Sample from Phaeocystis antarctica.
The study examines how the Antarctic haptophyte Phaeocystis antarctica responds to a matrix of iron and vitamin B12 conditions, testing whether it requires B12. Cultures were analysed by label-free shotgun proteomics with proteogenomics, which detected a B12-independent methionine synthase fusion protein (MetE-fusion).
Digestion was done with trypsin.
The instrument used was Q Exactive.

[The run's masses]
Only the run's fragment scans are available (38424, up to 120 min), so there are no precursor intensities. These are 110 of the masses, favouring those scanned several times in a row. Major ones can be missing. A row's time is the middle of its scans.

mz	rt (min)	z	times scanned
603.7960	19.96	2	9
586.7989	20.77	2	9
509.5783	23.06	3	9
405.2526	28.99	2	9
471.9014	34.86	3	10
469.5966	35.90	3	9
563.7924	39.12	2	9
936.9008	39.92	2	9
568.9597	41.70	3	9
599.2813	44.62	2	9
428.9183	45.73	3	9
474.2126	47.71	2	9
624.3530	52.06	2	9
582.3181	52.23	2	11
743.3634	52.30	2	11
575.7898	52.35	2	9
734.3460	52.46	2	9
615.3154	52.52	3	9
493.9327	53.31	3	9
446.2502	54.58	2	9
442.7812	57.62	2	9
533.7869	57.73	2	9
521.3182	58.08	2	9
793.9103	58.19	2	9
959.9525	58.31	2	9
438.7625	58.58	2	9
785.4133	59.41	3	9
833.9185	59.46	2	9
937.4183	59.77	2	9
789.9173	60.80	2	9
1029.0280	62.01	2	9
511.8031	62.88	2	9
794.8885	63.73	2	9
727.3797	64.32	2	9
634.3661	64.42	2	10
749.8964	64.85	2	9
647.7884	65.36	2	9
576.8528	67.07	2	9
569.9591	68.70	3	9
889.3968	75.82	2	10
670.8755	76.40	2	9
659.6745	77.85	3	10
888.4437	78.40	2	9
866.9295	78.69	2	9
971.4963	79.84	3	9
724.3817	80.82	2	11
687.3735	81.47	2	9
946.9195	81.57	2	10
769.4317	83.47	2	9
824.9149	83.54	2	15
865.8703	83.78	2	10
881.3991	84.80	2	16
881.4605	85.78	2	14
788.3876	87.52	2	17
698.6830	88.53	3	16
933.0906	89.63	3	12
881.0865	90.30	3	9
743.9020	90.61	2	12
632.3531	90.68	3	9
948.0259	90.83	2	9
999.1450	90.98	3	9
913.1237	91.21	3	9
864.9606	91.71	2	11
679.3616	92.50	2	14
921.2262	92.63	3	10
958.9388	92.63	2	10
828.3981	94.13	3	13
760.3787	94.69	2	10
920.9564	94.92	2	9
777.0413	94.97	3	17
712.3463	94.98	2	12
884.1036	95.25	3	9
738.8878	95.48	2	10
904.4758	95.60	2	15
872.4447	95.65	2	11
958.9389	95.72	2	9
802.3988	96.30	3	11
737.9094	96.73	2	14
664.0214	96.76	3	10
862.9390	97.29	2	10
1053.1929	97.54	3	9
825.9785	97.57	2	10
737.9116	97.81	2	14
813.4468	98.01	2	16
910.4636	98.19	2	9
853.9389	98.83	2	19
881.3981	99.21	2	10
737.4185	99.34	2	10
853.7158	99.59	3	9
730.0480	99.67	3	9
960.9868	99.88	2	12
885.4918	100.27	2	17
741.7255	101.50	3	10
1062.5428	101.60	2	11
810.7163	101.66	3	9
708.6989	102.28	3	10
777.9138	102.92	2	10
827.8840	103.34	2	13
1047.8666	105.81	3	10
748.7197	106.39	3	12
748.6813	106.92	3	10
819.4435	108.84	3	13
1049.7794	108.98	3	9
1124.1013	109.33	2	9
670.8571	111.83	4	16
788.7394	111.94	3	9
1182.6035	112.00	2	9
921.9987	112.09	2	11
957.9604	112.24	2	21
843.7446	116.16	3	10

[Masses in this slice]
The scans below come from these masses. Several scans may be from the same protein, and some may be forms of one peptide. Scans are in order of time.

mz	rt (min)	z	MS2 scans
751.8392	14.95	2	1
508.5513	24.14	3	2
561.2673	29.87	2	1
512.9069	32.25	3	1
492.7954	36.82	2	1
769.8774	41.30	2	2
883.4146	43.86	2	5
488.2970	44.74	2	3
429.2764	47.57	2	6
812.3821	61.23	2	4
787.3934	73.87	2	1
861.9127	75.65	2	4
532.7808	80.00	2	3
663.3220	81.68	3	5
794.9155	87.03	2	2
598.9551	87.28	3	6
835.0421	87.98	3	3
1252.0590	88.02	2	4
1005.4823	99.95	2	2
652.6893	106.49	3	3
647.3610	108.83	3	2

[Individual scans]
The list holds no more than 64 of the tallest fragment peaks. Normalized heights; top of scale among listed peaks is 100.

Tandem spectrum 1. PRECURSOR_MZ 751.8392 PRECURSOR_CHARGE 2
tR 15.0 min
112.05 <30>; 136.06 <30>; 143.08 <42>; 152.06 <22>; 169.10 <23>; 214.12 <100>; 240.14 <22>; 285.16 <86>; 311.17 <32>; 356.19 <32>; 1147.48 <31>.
Possible peptides:
#1 AAAAAAGENGDAEAGEK, 0.90
Source protein: Nop domain-containing protein (PANT1444_LOCUS20872, A0A7S0NG10)
Peak annotations:
b_3: 214.12
b_4: 285.16
b_2: 143.08
b_5: 356.19
y_12: 1147.48

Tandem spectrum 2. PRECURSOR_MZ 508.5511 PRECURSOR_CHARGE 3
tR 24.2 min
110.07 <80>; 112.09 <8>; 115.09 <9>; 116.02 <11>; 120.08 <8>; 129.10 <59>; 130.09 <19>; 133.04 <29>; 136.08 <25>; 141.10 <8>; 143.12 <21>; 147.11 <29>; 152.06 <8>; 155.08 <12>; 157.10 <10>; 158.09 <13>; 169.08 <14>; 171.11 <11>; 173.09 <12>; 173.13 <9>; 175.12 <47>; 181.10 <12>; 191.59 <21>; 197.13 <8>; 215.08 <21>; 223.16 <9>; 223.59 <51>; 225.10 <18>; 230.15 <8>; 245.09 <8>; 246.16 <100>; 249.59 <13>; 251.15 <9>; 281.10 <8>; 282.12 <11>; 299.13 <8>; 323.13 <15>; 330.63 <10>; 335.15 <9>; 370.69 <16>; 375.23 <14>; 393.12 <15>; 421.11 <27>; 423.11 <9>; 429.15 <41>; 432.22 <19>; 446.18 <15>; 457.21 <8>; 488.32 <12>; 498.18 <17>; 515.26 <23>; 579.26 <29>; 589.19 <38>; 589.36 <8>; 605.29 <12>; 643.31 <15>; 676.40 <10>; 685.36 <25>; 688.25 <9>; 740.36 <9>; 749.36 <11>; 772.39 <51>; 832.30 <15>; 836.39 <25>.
Possible peptides:
#1 HSGM[Oxidation]C[Carbamidomethyl]VSGLM[Oxidation]ADAR, 0.99
Source protein: Proteasome subunit alpha type (PANT1444_LOCUS3199, A0A7S0E4D6)
Peak annotations:
y_2: 246.16
immonium H: 110.07
y_8-64: 772.39
y_1: 175.12
b_4: 429.15
b_5: 589.19
y_5: 579.26
immonium C(cam): 133.04
y_7-64: 685.36
y_8: 836.39
y_5-64: 515.26
b_4^2: 215.08
y_4: 432.22
b_2: 225.10
b_8: 832.30
y_1-17: 158.09
y_3^2: 181.10
b_3: 282.12
y_7: 749.36
b_6: 688.25
immonium R-17: 112.09

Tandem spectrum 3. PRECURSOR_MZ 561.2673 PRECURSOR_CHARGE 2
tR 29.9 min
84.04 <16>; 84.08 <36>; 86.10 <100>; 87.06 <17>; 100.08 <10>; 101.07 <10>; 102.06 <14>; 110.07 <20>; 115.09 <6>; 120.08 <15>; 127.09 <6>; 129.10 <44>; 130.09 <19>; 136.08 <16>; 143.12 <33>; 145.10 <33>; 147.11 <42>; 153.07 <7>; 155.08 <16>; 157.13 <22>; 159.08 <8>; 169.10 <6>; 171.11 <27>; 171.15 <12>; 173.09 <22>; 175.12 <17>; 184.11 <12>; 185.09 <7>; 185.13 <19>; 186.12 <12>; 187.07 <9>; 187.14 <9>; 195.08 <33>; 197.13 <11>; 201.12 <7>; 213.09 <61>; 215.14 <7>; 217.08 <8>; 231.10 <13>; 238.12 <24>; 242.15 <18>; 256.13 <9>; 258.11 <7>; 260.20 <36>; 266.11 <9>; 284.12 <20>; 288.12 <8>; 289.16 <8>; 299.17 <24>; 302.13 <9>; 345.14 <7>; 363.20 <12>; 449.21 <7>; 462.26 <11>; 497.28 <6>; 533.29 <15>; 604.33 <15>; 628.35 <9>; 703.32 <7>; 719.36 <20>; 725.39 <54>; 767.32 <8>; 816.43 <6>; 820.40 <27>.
Possible peptides:
#1 [Acetyl]-STATDAASDIK, 0.99
Source protein: Alpha/beta hydrolase (PANT1444_LOCUS3322, A0A7S0E5S1)
Peak annotations:
immonium L/I: 86.10
b_2-18: 213.09
y_1-18: 129.10
y_1: 147.11
y_2: 260.20
immonium K-17: 84.08
y_8: 820.40
b_3-18: 284.12
y_7: 719.36
y_1-17: 130.09
y_6: 604.33
y_5: 533.29
a_1: 102.06
b_2: 231.10
y_4: 462.26
b_3: 302.13
internal-ATD: 288.12
internal-DAA: 258.11
internal-DAAS: 345.14

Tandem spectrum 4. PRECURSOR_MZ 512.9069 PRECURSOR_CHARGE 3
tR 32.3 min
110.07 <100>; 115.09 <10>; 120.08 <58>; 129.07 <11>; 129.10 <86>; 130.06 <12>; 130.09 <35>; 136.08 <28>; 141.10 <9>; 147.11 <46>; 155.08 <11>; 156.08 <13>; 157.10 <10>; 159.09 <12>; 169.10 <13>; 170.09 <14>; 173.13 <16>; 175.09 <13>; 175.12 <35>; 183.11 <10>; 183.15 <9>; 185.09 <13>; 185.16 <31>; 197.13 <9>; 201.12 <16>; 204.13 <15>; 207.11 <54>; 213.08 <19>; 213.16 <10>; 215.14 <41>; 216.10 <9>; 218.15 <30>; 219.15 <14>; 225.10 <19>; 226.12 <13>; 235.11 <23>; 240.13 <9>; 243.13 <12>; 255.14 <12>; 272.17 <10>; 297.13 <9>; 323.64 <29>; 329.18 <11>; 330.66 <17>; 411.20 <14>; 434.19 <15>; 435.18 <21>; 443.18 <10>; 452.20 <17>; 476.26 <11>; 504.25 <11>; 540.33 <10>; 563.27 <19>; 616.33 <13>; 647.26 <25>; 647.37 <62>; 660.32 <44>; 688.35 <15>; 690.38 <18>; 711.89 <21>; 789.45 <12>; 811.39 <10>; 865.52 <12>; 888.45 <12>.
Possible peptides:
#1 QWHPDVNPSEEAK, 0.90
Source protein: Uncharacterized protein (PANT1444_LOCUS21585, A0A7S0NGF3)
Peak annotations:
immonium H: 110.07
y_1-18: 129.10
y_1: 147.11
y_6: 660.32
y_1-17: 130.09
y_2: 218.15
b_5-18^2: 323.64
b_5-17: 647.26
b_3-17: 435.18
y_5: 563.27
y_6^2: 330.66
b_3: 452.20
y_2-17: 201.12
b_3-18: 434.19
immonium W: 159.09
y_3-18: 329.18
internal-PSEE: 443.18
b_2-18: 297.13

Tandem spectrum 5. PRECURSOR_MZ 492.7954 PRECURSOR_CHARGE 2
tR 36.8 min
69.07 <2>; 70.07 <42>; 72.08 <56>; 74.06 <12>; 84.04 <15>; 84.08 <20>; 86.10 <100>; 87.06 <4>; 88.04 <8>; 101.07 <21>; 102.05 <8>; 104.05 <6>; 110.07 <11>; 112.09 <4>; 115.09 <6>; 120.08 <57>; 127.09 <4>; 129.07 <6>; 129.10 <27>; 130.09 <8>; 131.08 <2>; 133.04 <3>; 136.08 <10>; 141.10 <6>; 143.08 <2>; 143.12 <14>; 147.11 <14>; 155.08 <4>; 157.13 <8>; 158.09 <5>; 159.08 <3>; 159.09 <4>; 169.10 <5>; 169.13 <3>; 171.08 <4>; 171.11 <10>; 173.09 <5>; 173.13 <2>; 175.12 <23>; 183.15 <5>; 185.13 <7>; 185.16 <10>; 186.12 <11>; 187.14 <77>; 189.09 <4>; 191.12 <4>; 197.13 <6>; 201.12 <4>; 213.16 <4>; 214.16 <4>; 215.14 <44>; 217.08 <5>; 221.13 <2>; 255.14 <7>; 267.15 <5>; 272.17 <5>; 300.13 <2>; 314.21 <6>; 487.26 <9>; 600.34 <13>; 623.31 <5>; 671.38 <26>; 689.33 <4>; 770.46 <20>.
Possible peptides:
#1 TLVALSQPR, 0.99
Source protein: Uncharacterized protein (PANT1444_LOCUS8522, A0A7S0EGQ9)
Peak annotations:
immonium L/I: 86.10
a_2: 187.14
immonium V: 72.08
b_2: 215.14
immonium P: 70.07
y_6: 671.38
y_1: 175.12
immonium Q: 101.07
immonium Q-17: 84.04
internal-VA-28: 143.12
y_5: 600.34
a_1: 74.06
internal-VA: 171.11
internal-LV-28: 185.16
y_4: 487.26
internal-AL-28: 157.13
internal-AL: 185.13
y_2-17: 255.14
b_2-18: 197.13
b_3: 314.21
y_2: 272.17
y_1-17: 158.09
internal-LV: 213.16
immonium R-17: 112.09
internal-LS: 201.12
internal-LS-28: 173.13

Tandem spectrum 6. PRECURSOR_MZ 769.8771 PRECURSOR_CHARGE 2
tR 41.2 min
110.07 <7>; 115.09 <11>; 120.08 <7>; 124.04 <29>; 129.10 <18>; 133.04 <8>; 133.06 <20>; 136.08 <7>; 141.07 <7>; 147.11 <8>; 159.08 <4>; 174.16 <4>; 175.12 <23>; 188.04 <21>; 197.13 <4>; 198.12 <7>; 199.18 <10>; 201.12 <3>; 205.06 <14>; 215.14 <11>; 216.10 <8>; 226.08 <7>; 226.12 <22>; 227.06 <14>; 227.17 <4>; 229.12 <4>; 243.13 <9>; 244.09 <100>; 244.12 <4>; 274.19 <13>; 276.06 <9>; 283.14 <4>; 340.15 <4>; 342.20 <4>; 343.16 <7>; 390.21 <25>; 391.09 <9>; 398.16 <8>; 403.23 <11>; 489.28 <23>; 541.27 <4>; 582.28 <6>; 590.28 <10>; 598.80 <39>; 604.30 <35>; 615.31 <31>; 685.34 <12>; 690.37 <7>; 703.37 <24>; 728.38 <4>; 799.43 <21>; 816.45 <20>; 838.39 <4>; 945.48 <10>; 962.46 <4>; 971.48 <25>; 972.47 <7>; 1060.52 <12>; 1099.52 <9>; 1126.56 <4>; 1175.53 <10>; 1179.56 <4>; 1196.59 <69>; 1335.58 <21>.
Possible peptides:
#1 DQVPQGDALPDEVR, 0.99
Source protein: Anaphase-promoting complex subunit 4 WD40 domain-containing protein (PANT1444_LOCUS3719, A0A7S0E4G5)
Peak annotations:
b_2: 244.09
y_11: 1196.59
y_11^2: 598.80
y_5: 615.31
y_9: 971.48
y_1: 175.12
internal-PQ: 226.12
y_7: 799.43
b_2-17: 227.06
y_2: 274.19
y_3: 403.23
y_11-17^2: 590.28
internal-PQGD: 398.16
a_2: 216.10
b_3: 343.16
internal-PQ-28: 198.12
b_2-18: 226.08
internal-PQGDAL: 582.28
internal-VP: 197.13
internal-PQG: 283.14
y_10-18^2: 541.27
internal-EV: 229.12
y_6: 728.38
y_11-17: 1179.56
internal-EV-28: 201.12

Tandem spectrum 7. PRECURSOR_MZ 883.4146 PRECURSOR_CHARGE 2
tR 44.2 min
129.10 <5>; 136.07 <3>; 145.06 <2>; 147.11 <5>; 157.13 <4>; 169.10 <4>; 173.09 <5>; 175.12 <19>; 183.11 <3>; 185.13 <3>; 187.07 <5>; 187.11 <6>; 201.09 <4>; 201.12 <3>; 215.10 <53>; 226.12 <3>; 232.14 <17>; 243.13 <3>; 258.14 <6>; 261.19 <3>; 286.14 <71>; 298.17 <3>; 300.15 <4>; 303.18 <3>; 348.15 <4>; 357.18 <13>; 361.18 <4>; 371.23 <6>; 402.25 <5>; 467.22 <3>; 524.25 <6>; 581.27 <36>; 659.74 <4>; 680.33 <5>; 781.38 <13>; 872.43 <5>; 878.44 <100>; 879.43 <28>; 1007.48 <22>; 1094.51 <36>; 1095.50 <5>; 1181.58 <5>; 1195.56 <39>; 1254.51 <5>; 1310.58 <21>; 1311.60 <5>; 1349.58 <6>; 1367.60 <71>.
Possible peptides:
#1 VDALGDTSEPTVGYEGR, 0.99
Source protein: Nop domain-containing protein (PANT1444_LOCUS20872, A0A7S0NG10)
Peak annotations:
y_8: 878.44
b_3: 286.14
y_13: 1367.60
b_2: 215.10
y_11: 1195.56
y_5: 581.27
y_10: 1094.51
y_9: 1007.48
y_12: 1310.58
y_1: 175.12
y_2: 232.14
y_7: 781.38
internal-DALG: 357.18
y_13-18: 1349.58
a_3: 258.14
y_4: 524.25
a_2: 187.11
internal-DA: 187.07
y_6: 680.33
internal-AL-28: 157.13
y_3: 361.18
internal-DAL: 300.15
internal-AL: 185.13
internal-PTV: 298.17
internal-TV-18: 183.11
immonium Y: 136.07
internal-TV: 201.12

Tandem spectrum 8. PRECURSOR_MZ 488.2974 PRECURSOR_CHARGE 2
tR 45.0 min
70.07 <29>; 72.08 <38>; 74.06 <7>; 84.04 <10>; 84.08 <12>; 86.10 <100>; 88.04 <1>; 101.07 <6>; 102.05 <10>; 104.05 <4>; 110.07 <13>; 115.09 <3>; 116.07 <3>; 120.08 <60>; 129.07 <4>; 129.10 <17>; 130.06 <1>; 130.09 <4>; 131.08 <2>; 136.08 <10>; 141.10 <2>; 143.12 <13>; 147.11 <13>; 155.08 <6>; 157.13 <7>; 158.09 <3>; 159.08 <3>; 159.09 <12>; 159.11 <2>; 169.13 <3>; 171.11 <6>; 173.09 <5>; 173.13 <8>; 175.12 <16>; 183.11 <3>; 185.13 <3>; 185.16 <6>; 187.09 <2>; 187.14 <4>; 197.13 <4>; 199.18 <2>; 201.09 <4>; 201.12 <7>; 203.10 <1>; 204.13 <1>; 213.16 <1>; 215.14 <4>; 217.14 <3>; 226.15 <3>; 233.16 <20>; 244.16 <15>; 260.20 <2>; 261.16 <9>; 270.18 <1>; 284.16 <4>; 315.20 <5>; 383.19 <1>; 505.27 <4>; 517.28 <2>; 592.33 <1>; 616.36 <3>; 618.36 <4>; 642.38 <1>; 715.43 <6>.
Possible peptides:
#1 FLVTTVAPK, 0.99
Source protein: Alpha/beta hydrolase (PANT1444_LOCUS3322, A0A7S0E5S1)
Peak annotations:
immonium L/I: 86.10
immonium F: 120.08
immonium V: 72.08
immonium P: 70.07
a_2: 233.16
y_1-18: 129.10
y_2: 244.16
y_1: 147.11
internal-VA-28: 143.12
immonium K-17: 84.08
b_2: 261.16
internal-VT-28: 173.13
immonium T: 74.06
internal-VT: 201.12
y_7: 715.43
internal-VA: 171.11
internal-LV-28: 185.16
y_3: 315.20
y_1-17: 130.09
internal-VT-18: 183.11
y_6: 616.36
y_2-18: 226.15
internal-LV: 213.16
internal-TT: 203.10

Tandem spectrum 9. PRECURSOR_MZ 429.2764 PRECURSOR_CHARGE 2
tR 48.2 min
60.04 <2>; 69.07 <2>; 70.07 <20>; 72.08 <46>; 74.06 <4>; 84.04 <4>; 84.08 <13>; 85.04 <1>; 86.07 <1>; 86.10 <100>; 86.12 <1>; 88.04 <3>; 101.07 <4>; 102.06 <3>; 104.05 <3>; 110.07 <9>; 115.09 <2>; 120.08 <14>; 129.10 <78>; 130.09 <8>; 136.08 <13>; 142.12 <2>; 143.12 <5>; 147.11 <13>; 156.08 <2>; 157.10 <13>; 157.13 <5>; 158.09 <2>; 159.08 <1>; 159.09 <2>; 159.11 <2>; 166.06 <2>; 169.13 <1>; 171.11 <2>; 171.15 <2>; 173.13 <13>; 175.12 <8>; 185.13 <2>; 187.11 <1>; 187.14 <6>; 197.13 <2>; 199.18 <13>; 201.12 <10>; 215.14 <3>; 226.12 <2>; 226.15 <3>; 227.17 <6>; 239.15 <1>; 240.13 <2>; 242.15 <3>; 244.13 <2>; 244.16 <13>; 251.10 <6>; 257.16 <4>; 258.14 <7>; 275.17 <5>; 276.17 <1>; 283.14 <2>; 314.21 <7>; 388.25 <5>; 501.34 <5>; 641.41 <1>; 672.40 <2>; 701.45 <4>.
Possible peptides:
#1 GVSLLLQK, 0.99
Source protein: Ribosomal protein L19 (PANT1444_LOCUS13713, A0A7S0HT99)
Peak annotations:
immonium L/I: 86.10
a_2: 129.10
immonium V: 72.08
immonium K-17: 84.08
internal-LL-28: 199.18
b_2: 157.10
y_1: 147.11
internal-SL-28: 173.13
internal-SL: 201.12
y_1-17: 130.09
y_2-17: 258.14
internal-SLL: 314.21
internal-LL: 227.17
y_3: 388.25
y_4: 501.34
y_2: 275.17
immonium Q: 101.07
y_6: 701.45
immonium Q-17: 84.04
y_2-18: 257.16
internal-LQ: 242.15
b_3-18: 226.12
b_3: 244.13
immonium S: 60.04
internal-VS-28: 159.11
internal-VS: 187.11

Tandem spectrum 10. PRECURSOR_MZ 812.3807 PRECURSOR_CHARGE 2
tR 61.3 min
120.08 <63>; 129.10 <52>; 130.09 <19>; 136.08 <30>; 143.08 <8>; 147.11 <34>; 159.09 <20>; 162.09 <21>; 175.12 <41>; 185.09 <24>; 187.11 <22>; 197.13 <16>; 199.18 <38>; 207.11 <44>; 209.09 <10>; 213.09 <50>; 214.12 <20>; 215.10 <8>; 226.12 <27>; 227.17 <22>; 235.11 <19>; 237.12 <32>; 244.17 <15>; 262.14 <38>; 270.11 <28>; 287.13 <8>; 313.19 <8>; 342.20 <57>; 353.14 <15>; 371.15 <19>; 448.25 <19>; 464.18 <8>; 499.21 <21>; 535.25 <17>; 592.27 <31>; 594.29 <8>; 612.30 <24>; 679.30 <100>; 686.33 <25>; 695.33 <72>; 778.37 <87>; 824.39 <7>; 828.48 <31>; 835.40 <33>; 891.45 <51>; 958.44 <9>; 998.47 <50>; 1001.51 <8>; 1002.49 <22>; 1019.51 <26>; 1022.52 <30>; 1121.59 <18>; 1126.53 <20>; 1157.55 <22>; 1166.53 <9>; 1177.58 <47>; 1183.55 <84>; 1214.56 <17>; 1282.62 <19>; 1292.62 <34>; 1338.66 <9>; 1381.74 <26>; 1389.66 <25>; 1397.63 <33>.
Possible peptides:
#1 FSPDGTQIVSGSWDK, 0.90
Source protein: Anaphase-promoting complex subunit 4 WD40 domain-containing protein (PANT1444_LOCUS3719, A0A7S0E4G5)
Peak annotations:
y_6: 679.30
y_7: 778.37
y_13^2: 695.33
immonium F: 120.08
y_1-18: 129.10
y_8: 891.45
internal-PD: 213.09
y_11: 1177.58
a_2: 207.11
y_2: 262.14
y_1: 147.11
y_12: 1292.62
y_5: 592.27
internal-PDG: 270.11
y_9: 1019.51
y_13-18^2: 686.33
y_13: 1389.66
internal-SP: 185.09
internal-PDGTQI: 612.30
internal-VS: 187.11
y_9-17: 1002.49
internal-PDGTQ: 499.21
immonium W: 159.09
internal-PDGT: 371.15
b_2: 235.11
y_1-17: 130.09
y_4: 535.25
y_9-18: 1001.51
internal-GTQ: 287.13

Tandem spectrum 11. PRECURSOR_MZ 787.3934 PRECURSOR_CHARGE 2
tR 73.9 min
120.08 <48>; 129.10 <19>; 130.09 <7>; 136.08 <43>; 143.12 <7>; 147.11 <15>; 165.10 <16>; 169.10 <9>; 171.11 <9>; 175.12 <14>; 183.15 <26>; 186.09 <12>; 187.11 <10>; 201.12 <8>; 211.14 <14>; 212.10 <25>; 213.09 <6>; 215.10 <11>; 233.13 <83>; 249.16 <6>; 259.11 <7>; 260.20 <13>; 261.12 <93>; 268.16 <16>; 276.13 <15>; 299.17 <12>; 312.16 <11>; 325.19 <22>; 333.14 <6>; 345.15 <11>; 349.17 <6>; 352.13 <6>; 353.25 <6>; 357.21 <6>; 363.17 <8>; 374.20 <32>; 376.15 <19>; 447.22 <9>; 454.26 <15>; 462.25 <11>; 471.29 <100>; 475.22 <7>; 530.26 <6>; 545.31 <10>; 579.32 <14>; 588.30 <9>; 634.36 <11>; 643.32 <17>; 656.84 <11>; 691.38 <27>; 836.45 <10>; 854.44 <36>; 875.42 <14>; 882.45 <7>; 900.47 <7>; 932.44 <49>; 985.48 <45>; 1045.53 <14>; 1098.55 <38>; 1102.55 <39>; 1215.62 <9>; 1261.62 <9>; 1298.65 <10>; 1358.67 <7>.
Possible peptides:
#1 FQSISEAYSVLSDK, 0.99
Source protein: Uncharacterized protein (PANT1444_LOCUS21585, A0A7S0NGF3)
Peak annotations:
immonium F: 120.08
immonium Y: 136.08
y_1-18: 129.10
b_2: 276.13
y_1: 147.11
b_3-18: 345.15
y_4: 462.25
y_12: 1298.65
b_3: 363.17
b_2-17: 259.11
y_1-17: 130.09
y_8: 882.45
y_3: 349.17
Apparently also in the isolation window: FDPLGLGGSADLQER [z=2] - y_1 175.12, b_5 530.26, y_8 875.42, y_9 932.44, y_10 1045.53, y_11 1102.55, y_12 1215.62

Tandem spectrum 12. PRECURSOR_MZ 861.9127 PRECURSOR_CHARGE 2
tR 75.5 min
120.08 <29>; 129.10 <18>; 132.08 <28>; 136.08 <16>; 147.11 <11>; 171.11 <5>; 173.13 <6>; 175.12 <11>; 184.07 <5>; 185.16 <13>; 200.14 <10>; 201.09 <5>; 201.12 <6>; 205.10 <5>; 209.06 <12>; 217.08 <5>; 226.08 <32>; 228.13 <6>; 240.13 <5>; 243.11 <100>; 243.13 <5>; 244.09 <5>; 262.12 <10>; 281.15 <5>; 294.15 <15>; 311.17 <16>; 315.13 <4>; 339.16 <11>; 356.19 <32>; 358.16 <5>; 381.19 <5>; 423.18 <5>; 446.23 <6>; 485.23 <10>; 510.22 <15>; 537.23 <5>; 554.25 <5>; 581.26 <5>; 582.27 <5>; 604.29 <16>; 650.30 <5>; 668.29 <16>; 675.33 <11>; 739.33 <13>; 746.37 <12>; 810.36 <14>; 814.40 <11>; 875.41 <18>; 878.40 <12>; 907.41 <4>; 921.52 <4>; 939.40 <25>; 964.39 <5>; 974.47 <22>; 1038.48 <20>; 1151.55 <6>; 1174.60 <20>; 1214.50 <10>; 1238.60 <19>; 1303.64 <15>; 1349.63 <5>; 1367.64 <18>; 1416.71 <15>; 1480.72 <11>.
Possible peptides:
#1 NQIESLVEAASASEM[Oxidation]K, 0.99
Source protein: Nop domain-containing protein (PANT1444_LOCUS20872, A0A7S0NG10)
Peak annotations:
b_2: 243.11
b_3: 356.19
b_2-17: 226.08
y_9: 939.40
y_10-64: 974.47
y_10: 1038.48
y_12-64: 1174.60
y_12: 1238.60
y_13: 1367.64
y_1-18: 129.10
y_9-64: 875.41
y_6: 668.29
y_6-64: 604.29
y_2: 294.15
y_14-64: 1416.71
y_13-64: 1303.64
y_4: 510.22
y_8: 810.36
y_7: 739.33
y_8-64: 746.37
y_14: 1480.72
y_1: 147.11
b_3-17: 339.16
y_13-18^2: 675.33
b_4: 485.23
internal-SL-28: 173.13
y_11: 1151.55
internal-SL: 201.12
internal-IE: 243.13
y_3: 423.18
internal-EA: 201.09
b_5-18: 554.25
y_5: 581.26
y_13-18: 1349.63
internal-ES: 217.08

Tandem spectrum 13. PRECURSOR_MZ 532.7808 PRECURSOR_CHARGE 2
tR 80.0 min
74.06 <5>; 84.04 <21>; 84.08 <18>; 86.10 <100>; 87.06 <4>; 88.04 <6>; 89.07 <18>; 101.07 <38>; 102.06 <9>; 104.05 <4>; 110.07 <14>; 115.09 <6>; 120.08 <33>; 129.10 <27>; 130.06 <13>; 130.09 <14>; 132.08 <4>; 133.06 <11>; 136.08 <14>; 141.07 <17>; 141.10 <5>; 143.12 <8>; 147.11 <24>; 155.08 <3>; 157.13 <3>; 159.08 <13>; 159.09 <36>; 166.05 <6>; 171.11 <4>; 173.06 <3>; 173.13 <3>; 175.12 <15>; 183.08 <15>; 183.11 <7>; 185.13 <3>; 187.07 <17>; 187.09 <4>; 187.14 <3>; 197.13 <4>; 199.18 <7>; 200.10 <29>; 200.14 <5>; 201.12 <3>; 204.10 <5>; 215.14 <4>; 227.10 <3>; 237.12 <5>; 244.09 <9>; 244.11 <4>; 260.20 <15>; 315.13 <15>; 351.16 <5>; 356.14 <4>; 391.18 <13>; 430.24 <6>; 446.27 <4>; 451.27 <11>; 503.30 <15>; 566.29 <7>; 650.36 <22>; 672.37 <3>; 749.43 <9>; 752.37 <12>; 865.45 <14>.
Possible peptides:
#1 AQLWDYLR, 0.90
Source protein: Nop domain-containing protein (PANT1444_LOCUS20872, A0A7S0NG10)
Peak annotations:
immonium L/I: 86.10
immonium Q: 101.07
immonium W: 159.09
b_2: 200.10
immonium Q-17: 84.04
y_1: 175.12
b_2-17: 183.08
y_6: 865.45
immonium Y: 136.08
y_5: 752.37
y_3: 451.27
y_4: 566.29
immonium D: 88.04
Apparently also in the isolation window: ADQVFGWLK [z=2] - y_1 147.11, b_2 187.07, y_2 260.20, b_3 315.13, y_3 446.27, y_4 503.30, y_5 650.36, y_6 749.43

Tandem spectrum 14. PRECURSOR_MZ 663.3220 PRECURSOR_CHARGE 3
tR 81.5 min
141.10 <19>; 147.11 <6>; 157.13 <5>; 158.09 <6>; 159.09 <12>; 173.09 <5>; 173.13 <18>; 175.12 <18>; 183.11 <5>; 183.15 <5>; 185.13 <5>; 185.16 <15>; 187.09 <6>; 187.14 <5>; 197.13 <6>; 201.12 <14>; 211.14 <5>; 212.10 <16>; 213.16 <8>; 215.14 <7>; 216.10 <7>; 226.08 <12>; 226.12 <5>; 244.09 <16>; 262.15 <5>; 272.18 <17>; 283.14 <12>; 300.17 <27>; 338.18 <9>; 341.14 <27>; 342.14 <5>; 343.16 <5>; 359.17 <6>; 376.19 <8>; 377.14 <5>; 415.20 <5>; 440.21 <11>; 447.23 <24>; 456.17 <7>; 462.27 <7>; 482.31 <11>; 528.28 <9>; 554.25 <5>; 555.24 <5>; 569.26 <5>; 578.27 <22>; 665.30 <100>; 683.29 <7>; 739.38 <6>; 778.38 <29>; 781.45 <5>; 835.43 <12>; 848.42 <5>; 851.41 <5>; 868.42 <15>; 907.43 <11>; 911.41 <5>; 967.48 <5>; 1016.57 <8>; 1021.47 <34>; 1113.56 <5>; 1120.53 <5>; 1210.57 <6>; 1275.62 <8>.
Possible peptides:
#1 IWLDPNEVNEISMANSR, 0.99
Source protein: Ribosomal protein L19 (PANT1444_LOCUS13713, A0A7S0HT99)
Peak annotations:
y_6: 665.30
y_9: 1021.47
y_7: 778.38
b_2: 300.17
internal-PNE: 341.14
y_4: 447.23
y_5: 578.27
internal-IS-28: 173.13
y_1: 175.12
a_2: 272.18
internal-PN: 212.10
internal-NE: 244.09
b_7: 868.42
internal-IS: 201.12
immonium W: 159.09
internal-NE-18: 226.08
y_8: 907.43
internal-LDPN: 440.21
b_4: 528.28
y_3: 376.19
internal-DPNE: 456.17
internal-NE-28: 216.10
b_6: 739.38
y_3-17: 359.17
y_1-17: 158.09
b_10: 1210.57
y_2: 262.15
internal-NEV: 343.16
internal-WLD: 415.20
internal-PNEVN: 554.25
internal-IS-18: 183.11
b_8: 967.48
y_10: 1120.53

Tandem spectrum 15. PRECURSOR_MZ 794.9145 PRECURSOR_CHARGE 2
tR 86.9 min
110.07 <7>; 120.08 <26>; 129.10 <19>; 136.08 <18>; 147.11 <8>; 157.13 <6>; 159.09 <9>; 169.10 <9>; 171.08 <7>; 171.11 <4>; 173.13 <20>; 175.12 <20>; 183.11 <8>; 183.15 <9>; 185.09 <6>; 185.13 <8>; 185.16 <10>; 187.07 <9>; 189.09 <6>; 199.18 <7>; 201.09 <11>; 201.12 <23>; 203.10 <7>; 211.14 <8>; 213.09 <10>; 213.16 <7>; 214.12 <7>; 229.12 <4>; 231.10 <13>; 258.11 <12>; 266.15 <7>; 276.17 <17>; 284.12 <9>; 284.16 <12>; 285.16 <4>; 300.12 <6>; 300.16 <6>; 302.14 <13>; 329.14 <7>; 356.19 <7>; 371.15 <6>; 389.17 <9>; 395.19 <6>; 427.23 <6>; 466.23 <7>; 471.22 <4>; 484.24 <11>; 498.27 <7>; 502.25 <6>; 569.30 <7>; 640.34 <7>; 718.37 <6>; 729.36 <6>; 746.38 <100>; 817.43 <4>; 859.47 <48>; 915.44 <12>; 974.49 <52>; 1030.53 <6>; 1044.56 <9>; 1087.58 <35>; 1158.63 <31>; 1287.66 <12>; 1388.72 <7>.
Possible peptides:
#1 SIATWDADAVLLDAK, 0.55
#2 another sequence or form, 0.45
Source protein: Anaphase-promoting complex subunit 4 WD40 domain-containing protein (PANT1444_LOCUS3719, A0A7S0E4G5), if the peptide is right
Peak annotations:
b_2: 201.12
a_2: 173.13
y_1-18: 129.10
immonium W: 159.09
b_2-18: 183.11
y_1: 147.11
y_13: 1388.72
y_10: 1030.53

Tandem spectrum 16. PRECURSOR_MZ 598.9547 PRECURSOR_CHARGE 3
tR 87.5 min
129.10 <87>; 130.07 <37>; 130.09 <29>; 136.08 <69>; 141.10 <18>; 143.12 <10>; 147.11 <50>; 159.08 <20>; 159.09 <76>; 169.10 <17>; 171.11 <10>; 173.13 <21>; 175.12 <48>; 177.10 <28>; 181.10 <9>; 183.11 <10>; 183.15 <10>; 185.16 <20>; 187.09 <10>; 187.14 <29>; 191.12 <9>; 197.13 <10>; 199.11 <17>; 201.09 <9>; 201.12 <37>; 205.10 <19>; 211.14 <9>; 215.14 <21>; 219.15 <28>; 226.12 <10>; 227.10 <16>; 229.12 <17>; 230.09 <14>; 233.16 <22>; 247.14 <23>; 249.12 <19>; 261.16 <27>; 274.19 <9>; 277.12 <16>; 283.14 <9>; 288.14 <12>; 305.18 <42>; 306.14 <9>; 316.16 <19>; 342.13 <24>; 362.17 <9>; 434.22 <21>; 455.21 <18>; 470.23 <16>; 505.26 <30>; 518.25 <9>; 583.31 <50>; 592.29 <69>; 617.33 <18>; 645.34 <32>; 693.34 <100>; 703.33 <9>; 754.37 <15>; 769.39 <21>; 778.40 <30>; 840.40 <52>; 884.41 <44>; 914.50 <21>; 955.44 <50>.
Possible peptides:
#1 KPEDIWDAFTSAESAK, 0.99
Source protein: Nop domain-containing protein (PANT1444_LOCUS20872, A0A7S0NG10)
Peak annotations:
y_7: 693.34
y_1-18: 129.10
immonium W: 159.09
y_6: 592.29
y_8: 840.40
y_1: 147.11
b_5: 583.31
b_8: 955.44
b_7: 884.41
y_3: 305.18
y_2-17: 201.12
y_5: 505.26
y_1-17: 130.09
internal-PED: 342.13
y_4: 434.22
b_6: 769.39
internal-SA: 159.08
internal-FT: 249.12
internal-PEDI: 455.21
b_3-18^2: 169.10
internal-DI: 229.12
b_4: 470.23
b_4-17^2: 227.10
y_6-17^2: 288.14
internal-AE: 201.09

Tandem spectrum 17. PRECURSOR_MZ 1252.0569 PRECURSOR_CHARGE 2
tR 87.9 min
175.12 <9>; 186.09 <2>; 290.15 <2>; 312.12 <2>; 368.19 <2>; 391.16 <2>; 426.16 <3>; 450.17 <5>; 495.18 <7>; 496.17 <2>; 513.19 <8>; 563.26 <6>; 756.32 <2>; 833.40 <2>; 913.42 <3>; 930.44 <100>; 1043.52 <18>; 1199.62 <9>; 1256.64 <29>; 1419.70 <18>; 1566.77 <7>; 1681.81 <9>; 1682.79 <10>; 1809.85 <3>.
Possible peptides:
#1 EEANSYQDFYGGVIPGNVLC[Carbamidomethyl]DR, 0.99
Source protein: Proteasome subunit alpha type (PANT1444_LOCUS3199, A0A7S0E4D6)
Peak annotations:
y_8: 930.44
y_12: 1256.64
y_13: 1419.70
y_9: 1043.52
y_11: 1199.62
y_1: 175.12
y_15: 1681.81
b_5-18: 513.19
y_14: 1566.77
y_4: 563.26
y_3: 450.17
y_8-17: 913.42
y_16: 1809.85
b_4-18: 426.16
y_2: 290.15
y_7: 833.40
b_3-18: 312.12
internal-PGNV: 368.19
internal-QDF: 391.16
internal-AN: 186.09

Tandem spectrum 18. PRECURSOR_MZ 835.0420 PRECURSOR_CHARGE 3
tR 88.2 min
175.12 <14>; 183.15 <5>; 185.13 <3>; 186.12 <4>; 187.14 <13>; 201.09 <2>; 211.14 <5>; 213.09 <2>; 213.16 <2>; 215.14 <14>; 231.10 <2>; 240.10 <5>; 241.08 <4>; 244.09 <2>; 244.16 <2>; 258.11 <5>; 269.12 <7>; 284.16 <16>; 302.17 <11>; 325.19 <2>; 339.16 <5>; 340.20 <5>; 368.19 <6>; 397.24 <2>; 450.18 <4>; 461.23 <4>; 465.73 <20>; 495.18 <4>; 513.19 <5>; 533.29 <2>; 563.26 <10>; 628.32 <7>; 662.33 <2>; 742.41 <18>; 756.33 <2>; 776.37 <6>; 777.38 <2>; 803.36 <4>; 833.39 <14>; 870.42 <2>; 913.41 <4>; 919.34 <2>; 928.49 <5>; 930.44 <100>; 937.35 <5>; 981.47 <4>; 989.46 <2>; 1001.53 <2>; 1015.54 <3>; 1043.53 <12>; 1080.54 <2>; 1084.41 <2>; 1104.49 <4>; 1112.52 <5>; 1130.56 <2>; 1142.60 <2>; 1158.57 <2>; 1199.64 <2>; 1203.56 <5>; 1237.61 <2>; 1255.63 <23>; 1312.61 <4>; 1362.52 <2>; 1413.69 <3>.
Same neutral mass as scan 17, in a different charge state and at about the same time. Recurring here: scan 17's y_1, y_3, y_4, y_7, y_8, y_9 and y_11.
Possible peptides:
#1 EEANSYQDFYGGVIPGNVLC[Carbamidomethyl]DR, 0.99
Source protein: Proteasome subunit alpha type (PANT1444_LOCUS3199, A0A7S0E4D6)
Peak annotations:
y_8: 930.44
y_8^2: 465.73
y_1: 175.12
y_7: 833.39
y_9: 1043.53
y_4: 563.26
internal-PGN: 269.12
internal-PGNV: 368.19
y_6: 776.37
internal-IP-28: 183.15
b_5-18: 513.19
b_8: 937.35
internal-IP: 211.14
y_3: 450.18
y_8-17: 913.41
b_2-18: 241.08
y_11: 1199.64
b_9: 1084.41
internal-QD: 244.09
internal-VI: 213.16
a_2: 231.10
y_5: 662.33
b_8-18: 919.34
y_10: 1142.60
internal-EA: 201.09

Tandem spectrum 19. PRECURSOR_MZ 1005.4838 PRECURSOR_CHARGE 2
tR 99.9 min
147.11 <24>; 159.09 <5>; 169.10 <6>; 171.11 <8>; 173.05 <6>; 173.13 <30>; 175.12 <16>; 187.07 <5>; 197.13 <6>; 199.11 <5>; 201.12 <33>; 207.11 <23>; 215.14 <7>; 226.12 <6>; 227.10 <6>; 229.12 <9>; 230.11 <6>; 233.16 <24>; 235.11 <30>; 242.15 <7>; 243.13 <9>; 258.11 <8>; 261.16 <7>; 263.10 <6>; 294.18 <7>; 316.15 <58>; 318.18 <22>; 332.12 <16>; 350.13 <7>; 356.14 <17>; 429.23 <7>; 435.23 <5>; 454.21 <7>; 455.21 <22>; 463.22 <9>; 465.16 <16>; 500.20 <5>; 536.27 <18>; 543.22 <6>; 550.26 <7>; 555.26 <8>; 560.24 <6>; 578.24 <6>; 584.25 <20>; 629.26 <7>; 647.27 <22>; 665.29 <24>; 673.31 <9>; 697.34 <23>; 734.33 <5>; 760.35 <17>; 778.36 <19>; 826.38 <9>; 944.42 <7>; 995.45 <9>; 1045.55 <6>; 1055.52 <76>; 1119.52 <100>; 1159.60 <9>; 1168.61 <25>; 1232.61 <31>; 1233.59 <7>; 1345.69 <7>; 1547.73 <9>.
Possible peptides:
#1 SLDFSDILPEEVELEM[Oxidation]K, 0.99
Source protein: Nop domain-containing protein (PANT1444_LOCUS20872, A0A7S0NG10)
Peak annotations:
y_9: 1119.52
y_9-64: 1055.52
b_3: 316.15
b_2: 201.12
y_10: 1232.61
internal-FS: 235.11
a_2: 173.13
y_10-64: 1168.61
y_1: 147.11
internal-FS-28: 207.11
internal-PEEVEL: 697.34
internal-PEEV: 455.21
b_6-18: 647.27
internal-PEEVE: 584.25
b_7: 778.36
y_4: 536.27
b_7-18: 760.35
internal-PEE: 356.14
internal-DFS-18: 332.12
internal-DFSD: 465.16
internal-EL: 243.13
y_13: 1547.73
internal-LD: 229.12
b_4: 463.22
y_11: 1345.69
internal-SDIL: 429.23
internal-DFS: 350.13
internal-EL-28: 215.14
b_5: 550.26
internal-PE: 227.10
internal-DF: 263.10
a_4: 435.23
internal-PE-28: 199.11

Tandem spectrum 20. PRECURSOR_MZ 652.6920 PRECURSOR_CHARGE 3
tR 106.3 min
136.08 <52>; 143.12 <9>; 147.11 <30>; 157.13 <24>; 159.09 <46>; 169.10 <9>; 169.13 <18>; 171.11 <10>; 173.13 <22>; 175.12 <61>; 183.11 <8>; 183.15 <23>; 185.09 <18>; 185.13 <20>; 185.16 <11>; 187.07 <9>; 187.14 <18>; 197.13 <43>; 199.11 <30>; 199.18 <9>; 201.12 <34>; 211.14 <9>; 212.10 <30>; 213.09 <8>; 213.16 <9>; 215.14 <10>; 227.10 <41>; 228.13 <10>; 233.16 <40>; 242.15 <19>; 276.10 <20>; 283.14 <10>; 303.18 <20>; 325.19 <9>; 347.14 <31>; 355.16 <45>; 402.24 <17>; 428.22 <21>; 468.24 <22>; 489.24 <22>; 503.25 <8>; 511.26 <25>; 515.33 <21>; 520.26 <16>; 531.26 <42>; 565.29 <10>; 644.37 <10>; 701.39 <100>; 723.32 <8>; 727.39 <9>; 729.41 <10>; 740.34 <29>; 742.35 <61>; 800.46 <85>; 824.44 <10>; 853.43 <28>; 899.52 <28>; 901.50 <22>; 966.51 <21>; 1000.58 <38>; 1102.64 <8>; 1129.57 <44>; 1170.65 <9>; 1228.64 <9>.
Possible peptides:
#1 M[Oxidation]QAIAPNLTTVVGELVGAR, 0.99
Source protein: Nop domain-containing protein (PANT1444_LOCUS20872, A0A7S0NG10)
Peak annotations:
y_7: 701.39
y_8: 800.46
y_1: 175.12
b_7: 742.35
b_5: 531.26
y_10: 1000.58
b_3: 347.14
b_2-64: 212.10
y_9: 899.52
y_5: 515.33
y_3: 303.18
b_2: 276.10
y_4: 402.24
b_3-64: 283.14
y_6: 644.37
internal-VGA: 228.13
internal-PNL: 325.19

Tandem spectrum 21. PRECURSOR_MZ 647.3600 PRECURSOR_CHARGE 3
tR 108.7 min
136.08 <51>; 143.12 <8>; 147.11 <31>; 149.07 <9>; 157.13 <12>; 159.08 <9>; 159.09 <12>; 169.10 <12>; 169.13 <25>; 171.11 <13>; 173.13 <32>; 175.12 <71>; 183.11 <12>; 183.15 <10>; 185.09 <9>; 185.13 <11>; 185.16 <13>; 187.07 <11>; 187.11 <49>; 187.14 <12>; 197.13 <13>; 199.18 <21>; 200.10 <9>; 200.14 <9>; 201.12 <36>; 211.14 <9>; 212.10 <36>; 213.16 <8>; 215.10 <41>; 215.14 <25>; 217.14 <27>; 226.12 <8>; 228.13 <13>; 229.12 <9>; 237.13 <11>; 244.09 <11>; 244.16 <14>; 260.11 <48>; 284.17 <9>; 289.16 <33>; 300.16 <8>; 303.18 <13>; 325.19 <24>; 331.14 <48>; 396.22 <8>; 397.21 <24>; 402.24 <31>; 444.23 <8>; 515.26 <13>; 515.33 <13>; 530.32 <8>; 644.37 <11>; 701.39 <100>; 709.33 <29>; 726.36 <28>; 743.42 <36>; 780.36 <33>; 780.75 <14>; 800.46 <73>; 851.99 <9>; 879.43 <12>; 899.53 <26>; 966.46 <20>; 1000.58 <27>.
Compared with scan 20, this peptide measures about 16.00 Da lighter. The peaks in common include that scan's y_3, y_4, y_5, y_6, y_7, y_8, y_9 and y_10. Shifted by that mass: scan 20's b_2 to 260.11, b_3 to 331.14, b_5 to 515.26, b_7 to 726.36.
Possible peptides:
#1 MQAIAPNLTTVVGELVGAR, 0.99
Source protein: Nop domain-containing protein (PANT1444_LOCUS20872, A0A7S0NG10)
Peak annotations:
y_7: 701.39
y_8: 800.46
y_1: 175.12
b_2: 260.11
b_3: 331.14
y_4: 402.24
b_7-17: 709.33
b_7: 726.36
y_10: 1000.58
y_9: 899.53
internal-PNL: 325.19
y_5: 515.33
y_3: 303.18
b_5: 515.26
internal-VGA: 228.13
y_6: 644.37
b_4: 444.23
internal-GEL: 300.16
internal-IAPN: 396.22

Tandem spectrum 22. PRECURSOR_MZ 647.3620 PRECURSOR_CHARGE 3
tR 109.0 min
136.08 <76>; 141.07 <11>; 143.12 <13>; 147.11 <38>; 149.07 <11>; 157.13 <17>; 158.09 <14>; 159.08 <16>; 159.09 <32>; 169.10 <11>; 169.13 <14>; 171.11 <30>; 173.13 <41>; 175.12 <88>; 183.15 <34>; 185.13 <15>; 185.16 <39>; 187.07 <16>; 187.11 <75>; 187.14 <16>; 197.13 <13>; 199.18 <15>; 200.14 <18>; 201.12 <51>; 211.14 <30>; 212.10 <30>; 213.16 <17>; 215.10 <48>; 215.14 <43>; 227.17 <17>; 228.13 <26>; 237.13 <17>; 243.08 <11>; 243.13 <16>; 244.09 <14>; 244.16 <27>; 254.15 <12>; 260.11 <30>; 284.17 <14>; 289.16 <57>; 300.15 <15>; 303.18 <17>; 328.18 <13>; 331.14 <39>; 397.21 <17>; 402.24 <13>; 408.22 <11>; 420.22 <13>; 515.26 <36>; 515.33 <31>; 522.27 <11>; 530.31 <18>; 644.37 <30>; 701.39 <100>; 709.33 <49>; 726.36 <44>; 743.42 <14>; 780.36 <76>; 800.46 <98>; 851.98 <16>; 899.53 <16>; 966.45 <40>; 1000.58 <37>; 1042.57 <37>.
The same precursor as scan 21 and at about the same time. Recurring here: scan 21's y_3, y_4, y_5, y_6, y_7, y_8, y_9 and y_10.
Possible peptides:
#1 MQAIAPNLTTVVGELVGAR, 0.90
Source protein: Nop domain-containing protein (PANT1444_LOCUS20872, A0A7S0NG10)
Peak annotations:
y_7: 701.39
y_8: 800.46
y_1: 175.12
b_7-17: 709.33
b_7: 726.36
b_3: 331.14
y_10: 1000.58
b_5: 515.26
y_5: 515.33
y_6: 644.37
b_2: 260.11
internal-VGA: 228.13
y_3: 303.18
y_9: 899.53
internal-GEL: 300.15
y_1-17: 158.09
y_4: 402.24
b_2-17: 243.08

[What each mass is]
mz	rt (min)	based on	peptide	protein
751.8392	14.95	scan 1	AAAAAAGENGDAEAGEK	Nop domain-containing protein (A0A7S0NG10)
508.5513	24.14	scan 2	HSGM[Oxidation]C[Carbamidomethyl]VSGLM[Oxidation]ADAR	Proteasome subunit alpha type (A0A7S0E4D6)
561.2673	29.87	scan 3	[Acetyl]-STATDAASDIK	Alpha/beta hydrolase (A0A7S0E5S1)
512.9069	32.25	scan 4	QWHPDVNPSEEAK	Uncharacterized protein (A0A7S0NGF3)
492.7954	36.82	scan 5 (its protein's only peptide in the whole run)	TLVALSQPR	Uncharacterized protein (A0A7S0EGQ9) (rests on one peptide)
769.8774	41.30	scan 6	DQVPQGDALPDEVR	Anaphase-promoting complex subunit 4 WD40 domain-containing protein (A0A7S0E4G5)
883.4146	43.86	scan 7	VDALGDTSEPTVGYEGR	Nop domain-containing protein (A0A7S0NG10)
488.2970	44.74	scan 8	FLVTTVAPK	Alpha/beta hydrolase (A0A7S0E5S1)
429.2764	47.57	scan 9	GVSLLLQK	Ribosomal protein L19 (A0A7S0HT99)
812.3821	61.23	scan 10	FSPDGTQIVSGSWDK	Anaphase-promoting complex subunit 4 WD40 domain-containing protein (A0A7S0E4G5)
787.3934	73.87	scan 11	FQSISEAYSVLSDK	Uncharacterized protein (A0A7S0NGF3)
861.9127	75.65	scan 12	NQIESLVEAASASEM[Oxidation]K	Nop domain-containing protein (A0A7S0NG10)
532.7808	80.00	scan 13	AQLWDYLR	Nop domain-containing protein (A0A7S0NG10)
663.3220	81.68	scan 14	IWLDPNEVNEISMANSR	Ribosomal protein L19 (A0A7S0HT99)
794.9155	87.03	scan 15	SIATWDADAVLLDAK (uncertain)	Anaphase-promoting complex subunit 4 WD40 domain-containing protein (A0A7S0E4G5), if the peptide is right
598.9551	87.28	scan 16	KPEDIWDAFTSAESAK	Nop domain-containing protein (A0A7S0NG10)
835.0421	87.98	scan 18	EEANSYQDFYGGVIPGNVLC[Carbamidomethyl]DR	Proteasome subunit alpha type (A0A7S0E4D6)
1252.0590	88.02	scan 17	EEANSYQDFYGGVIPGNVLC[Carbamidomethyl]DR	Proteasome subunit alpha type (A0A7S0E4D6)
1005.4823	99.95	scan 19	SLDFSDILPEEVELEM[Oxidation]K	Nop domain-containing protein (A0A7S0NG10)
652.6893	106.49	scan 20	M[Oxidation]QAIAPNLTTVVGELVGAR	Nop domain-containing protein (A0A7S0NG10)
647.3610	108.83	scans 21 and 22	MQAIAPNLTTVVGELVGAR	Nop domain-containing protein (A0A7S0NG10)

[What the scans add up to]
- Scans 1, 7, 12, 13, 16, 19, 20, 21 and 22: 7 peptides of Nop domain-containing protein (PANT1444_LOCUS20872, A0A7S0NG10). These scans cover residues 24-39, 123-138, 221-237, 271-278, 281-299, 374-390 and 468-484 of its 506 residues.
- Scans 2, 17 and 18: 2 peptides of Proteasome subunit alpha type (PANT1444_LOCUS3199, A0A7S0E4D6). These scans cover residues 92-105 and 113-134 of its 268 residues.
- Scans 3 and 8: 2 peptides of Alpha/beta hydrolase (PANT1444_LOCUS3322, A0A7S0E5S1). These scans cover residues 2-12 and 16-24 of its 420 residues.
- Scans 4 and 11: 2 peptides of Uncharacterized protein (PANT1444_LOCUS21585, A0A7S0NGF3). These scans cover residues 77-89 and 92-105 of its 401 residues.
- Scans 6 and 10: 2 peptides of Anaphase-promoting complex subunit 4 WD40 domain-containing protein (PANT1444_LOCUS3719, A0A7S0E4G5). These scans cover residues 50-63 and 367-381 of its 531 residues. Scan 15 may belong here too.
- Scans 9 and 14: 2 peptides of Ribosomal protein L19 (PANT1444_LOCUS13713, A0A7S0HT99). These scans cover residues 2-9 and 23-39 of its 192 residues.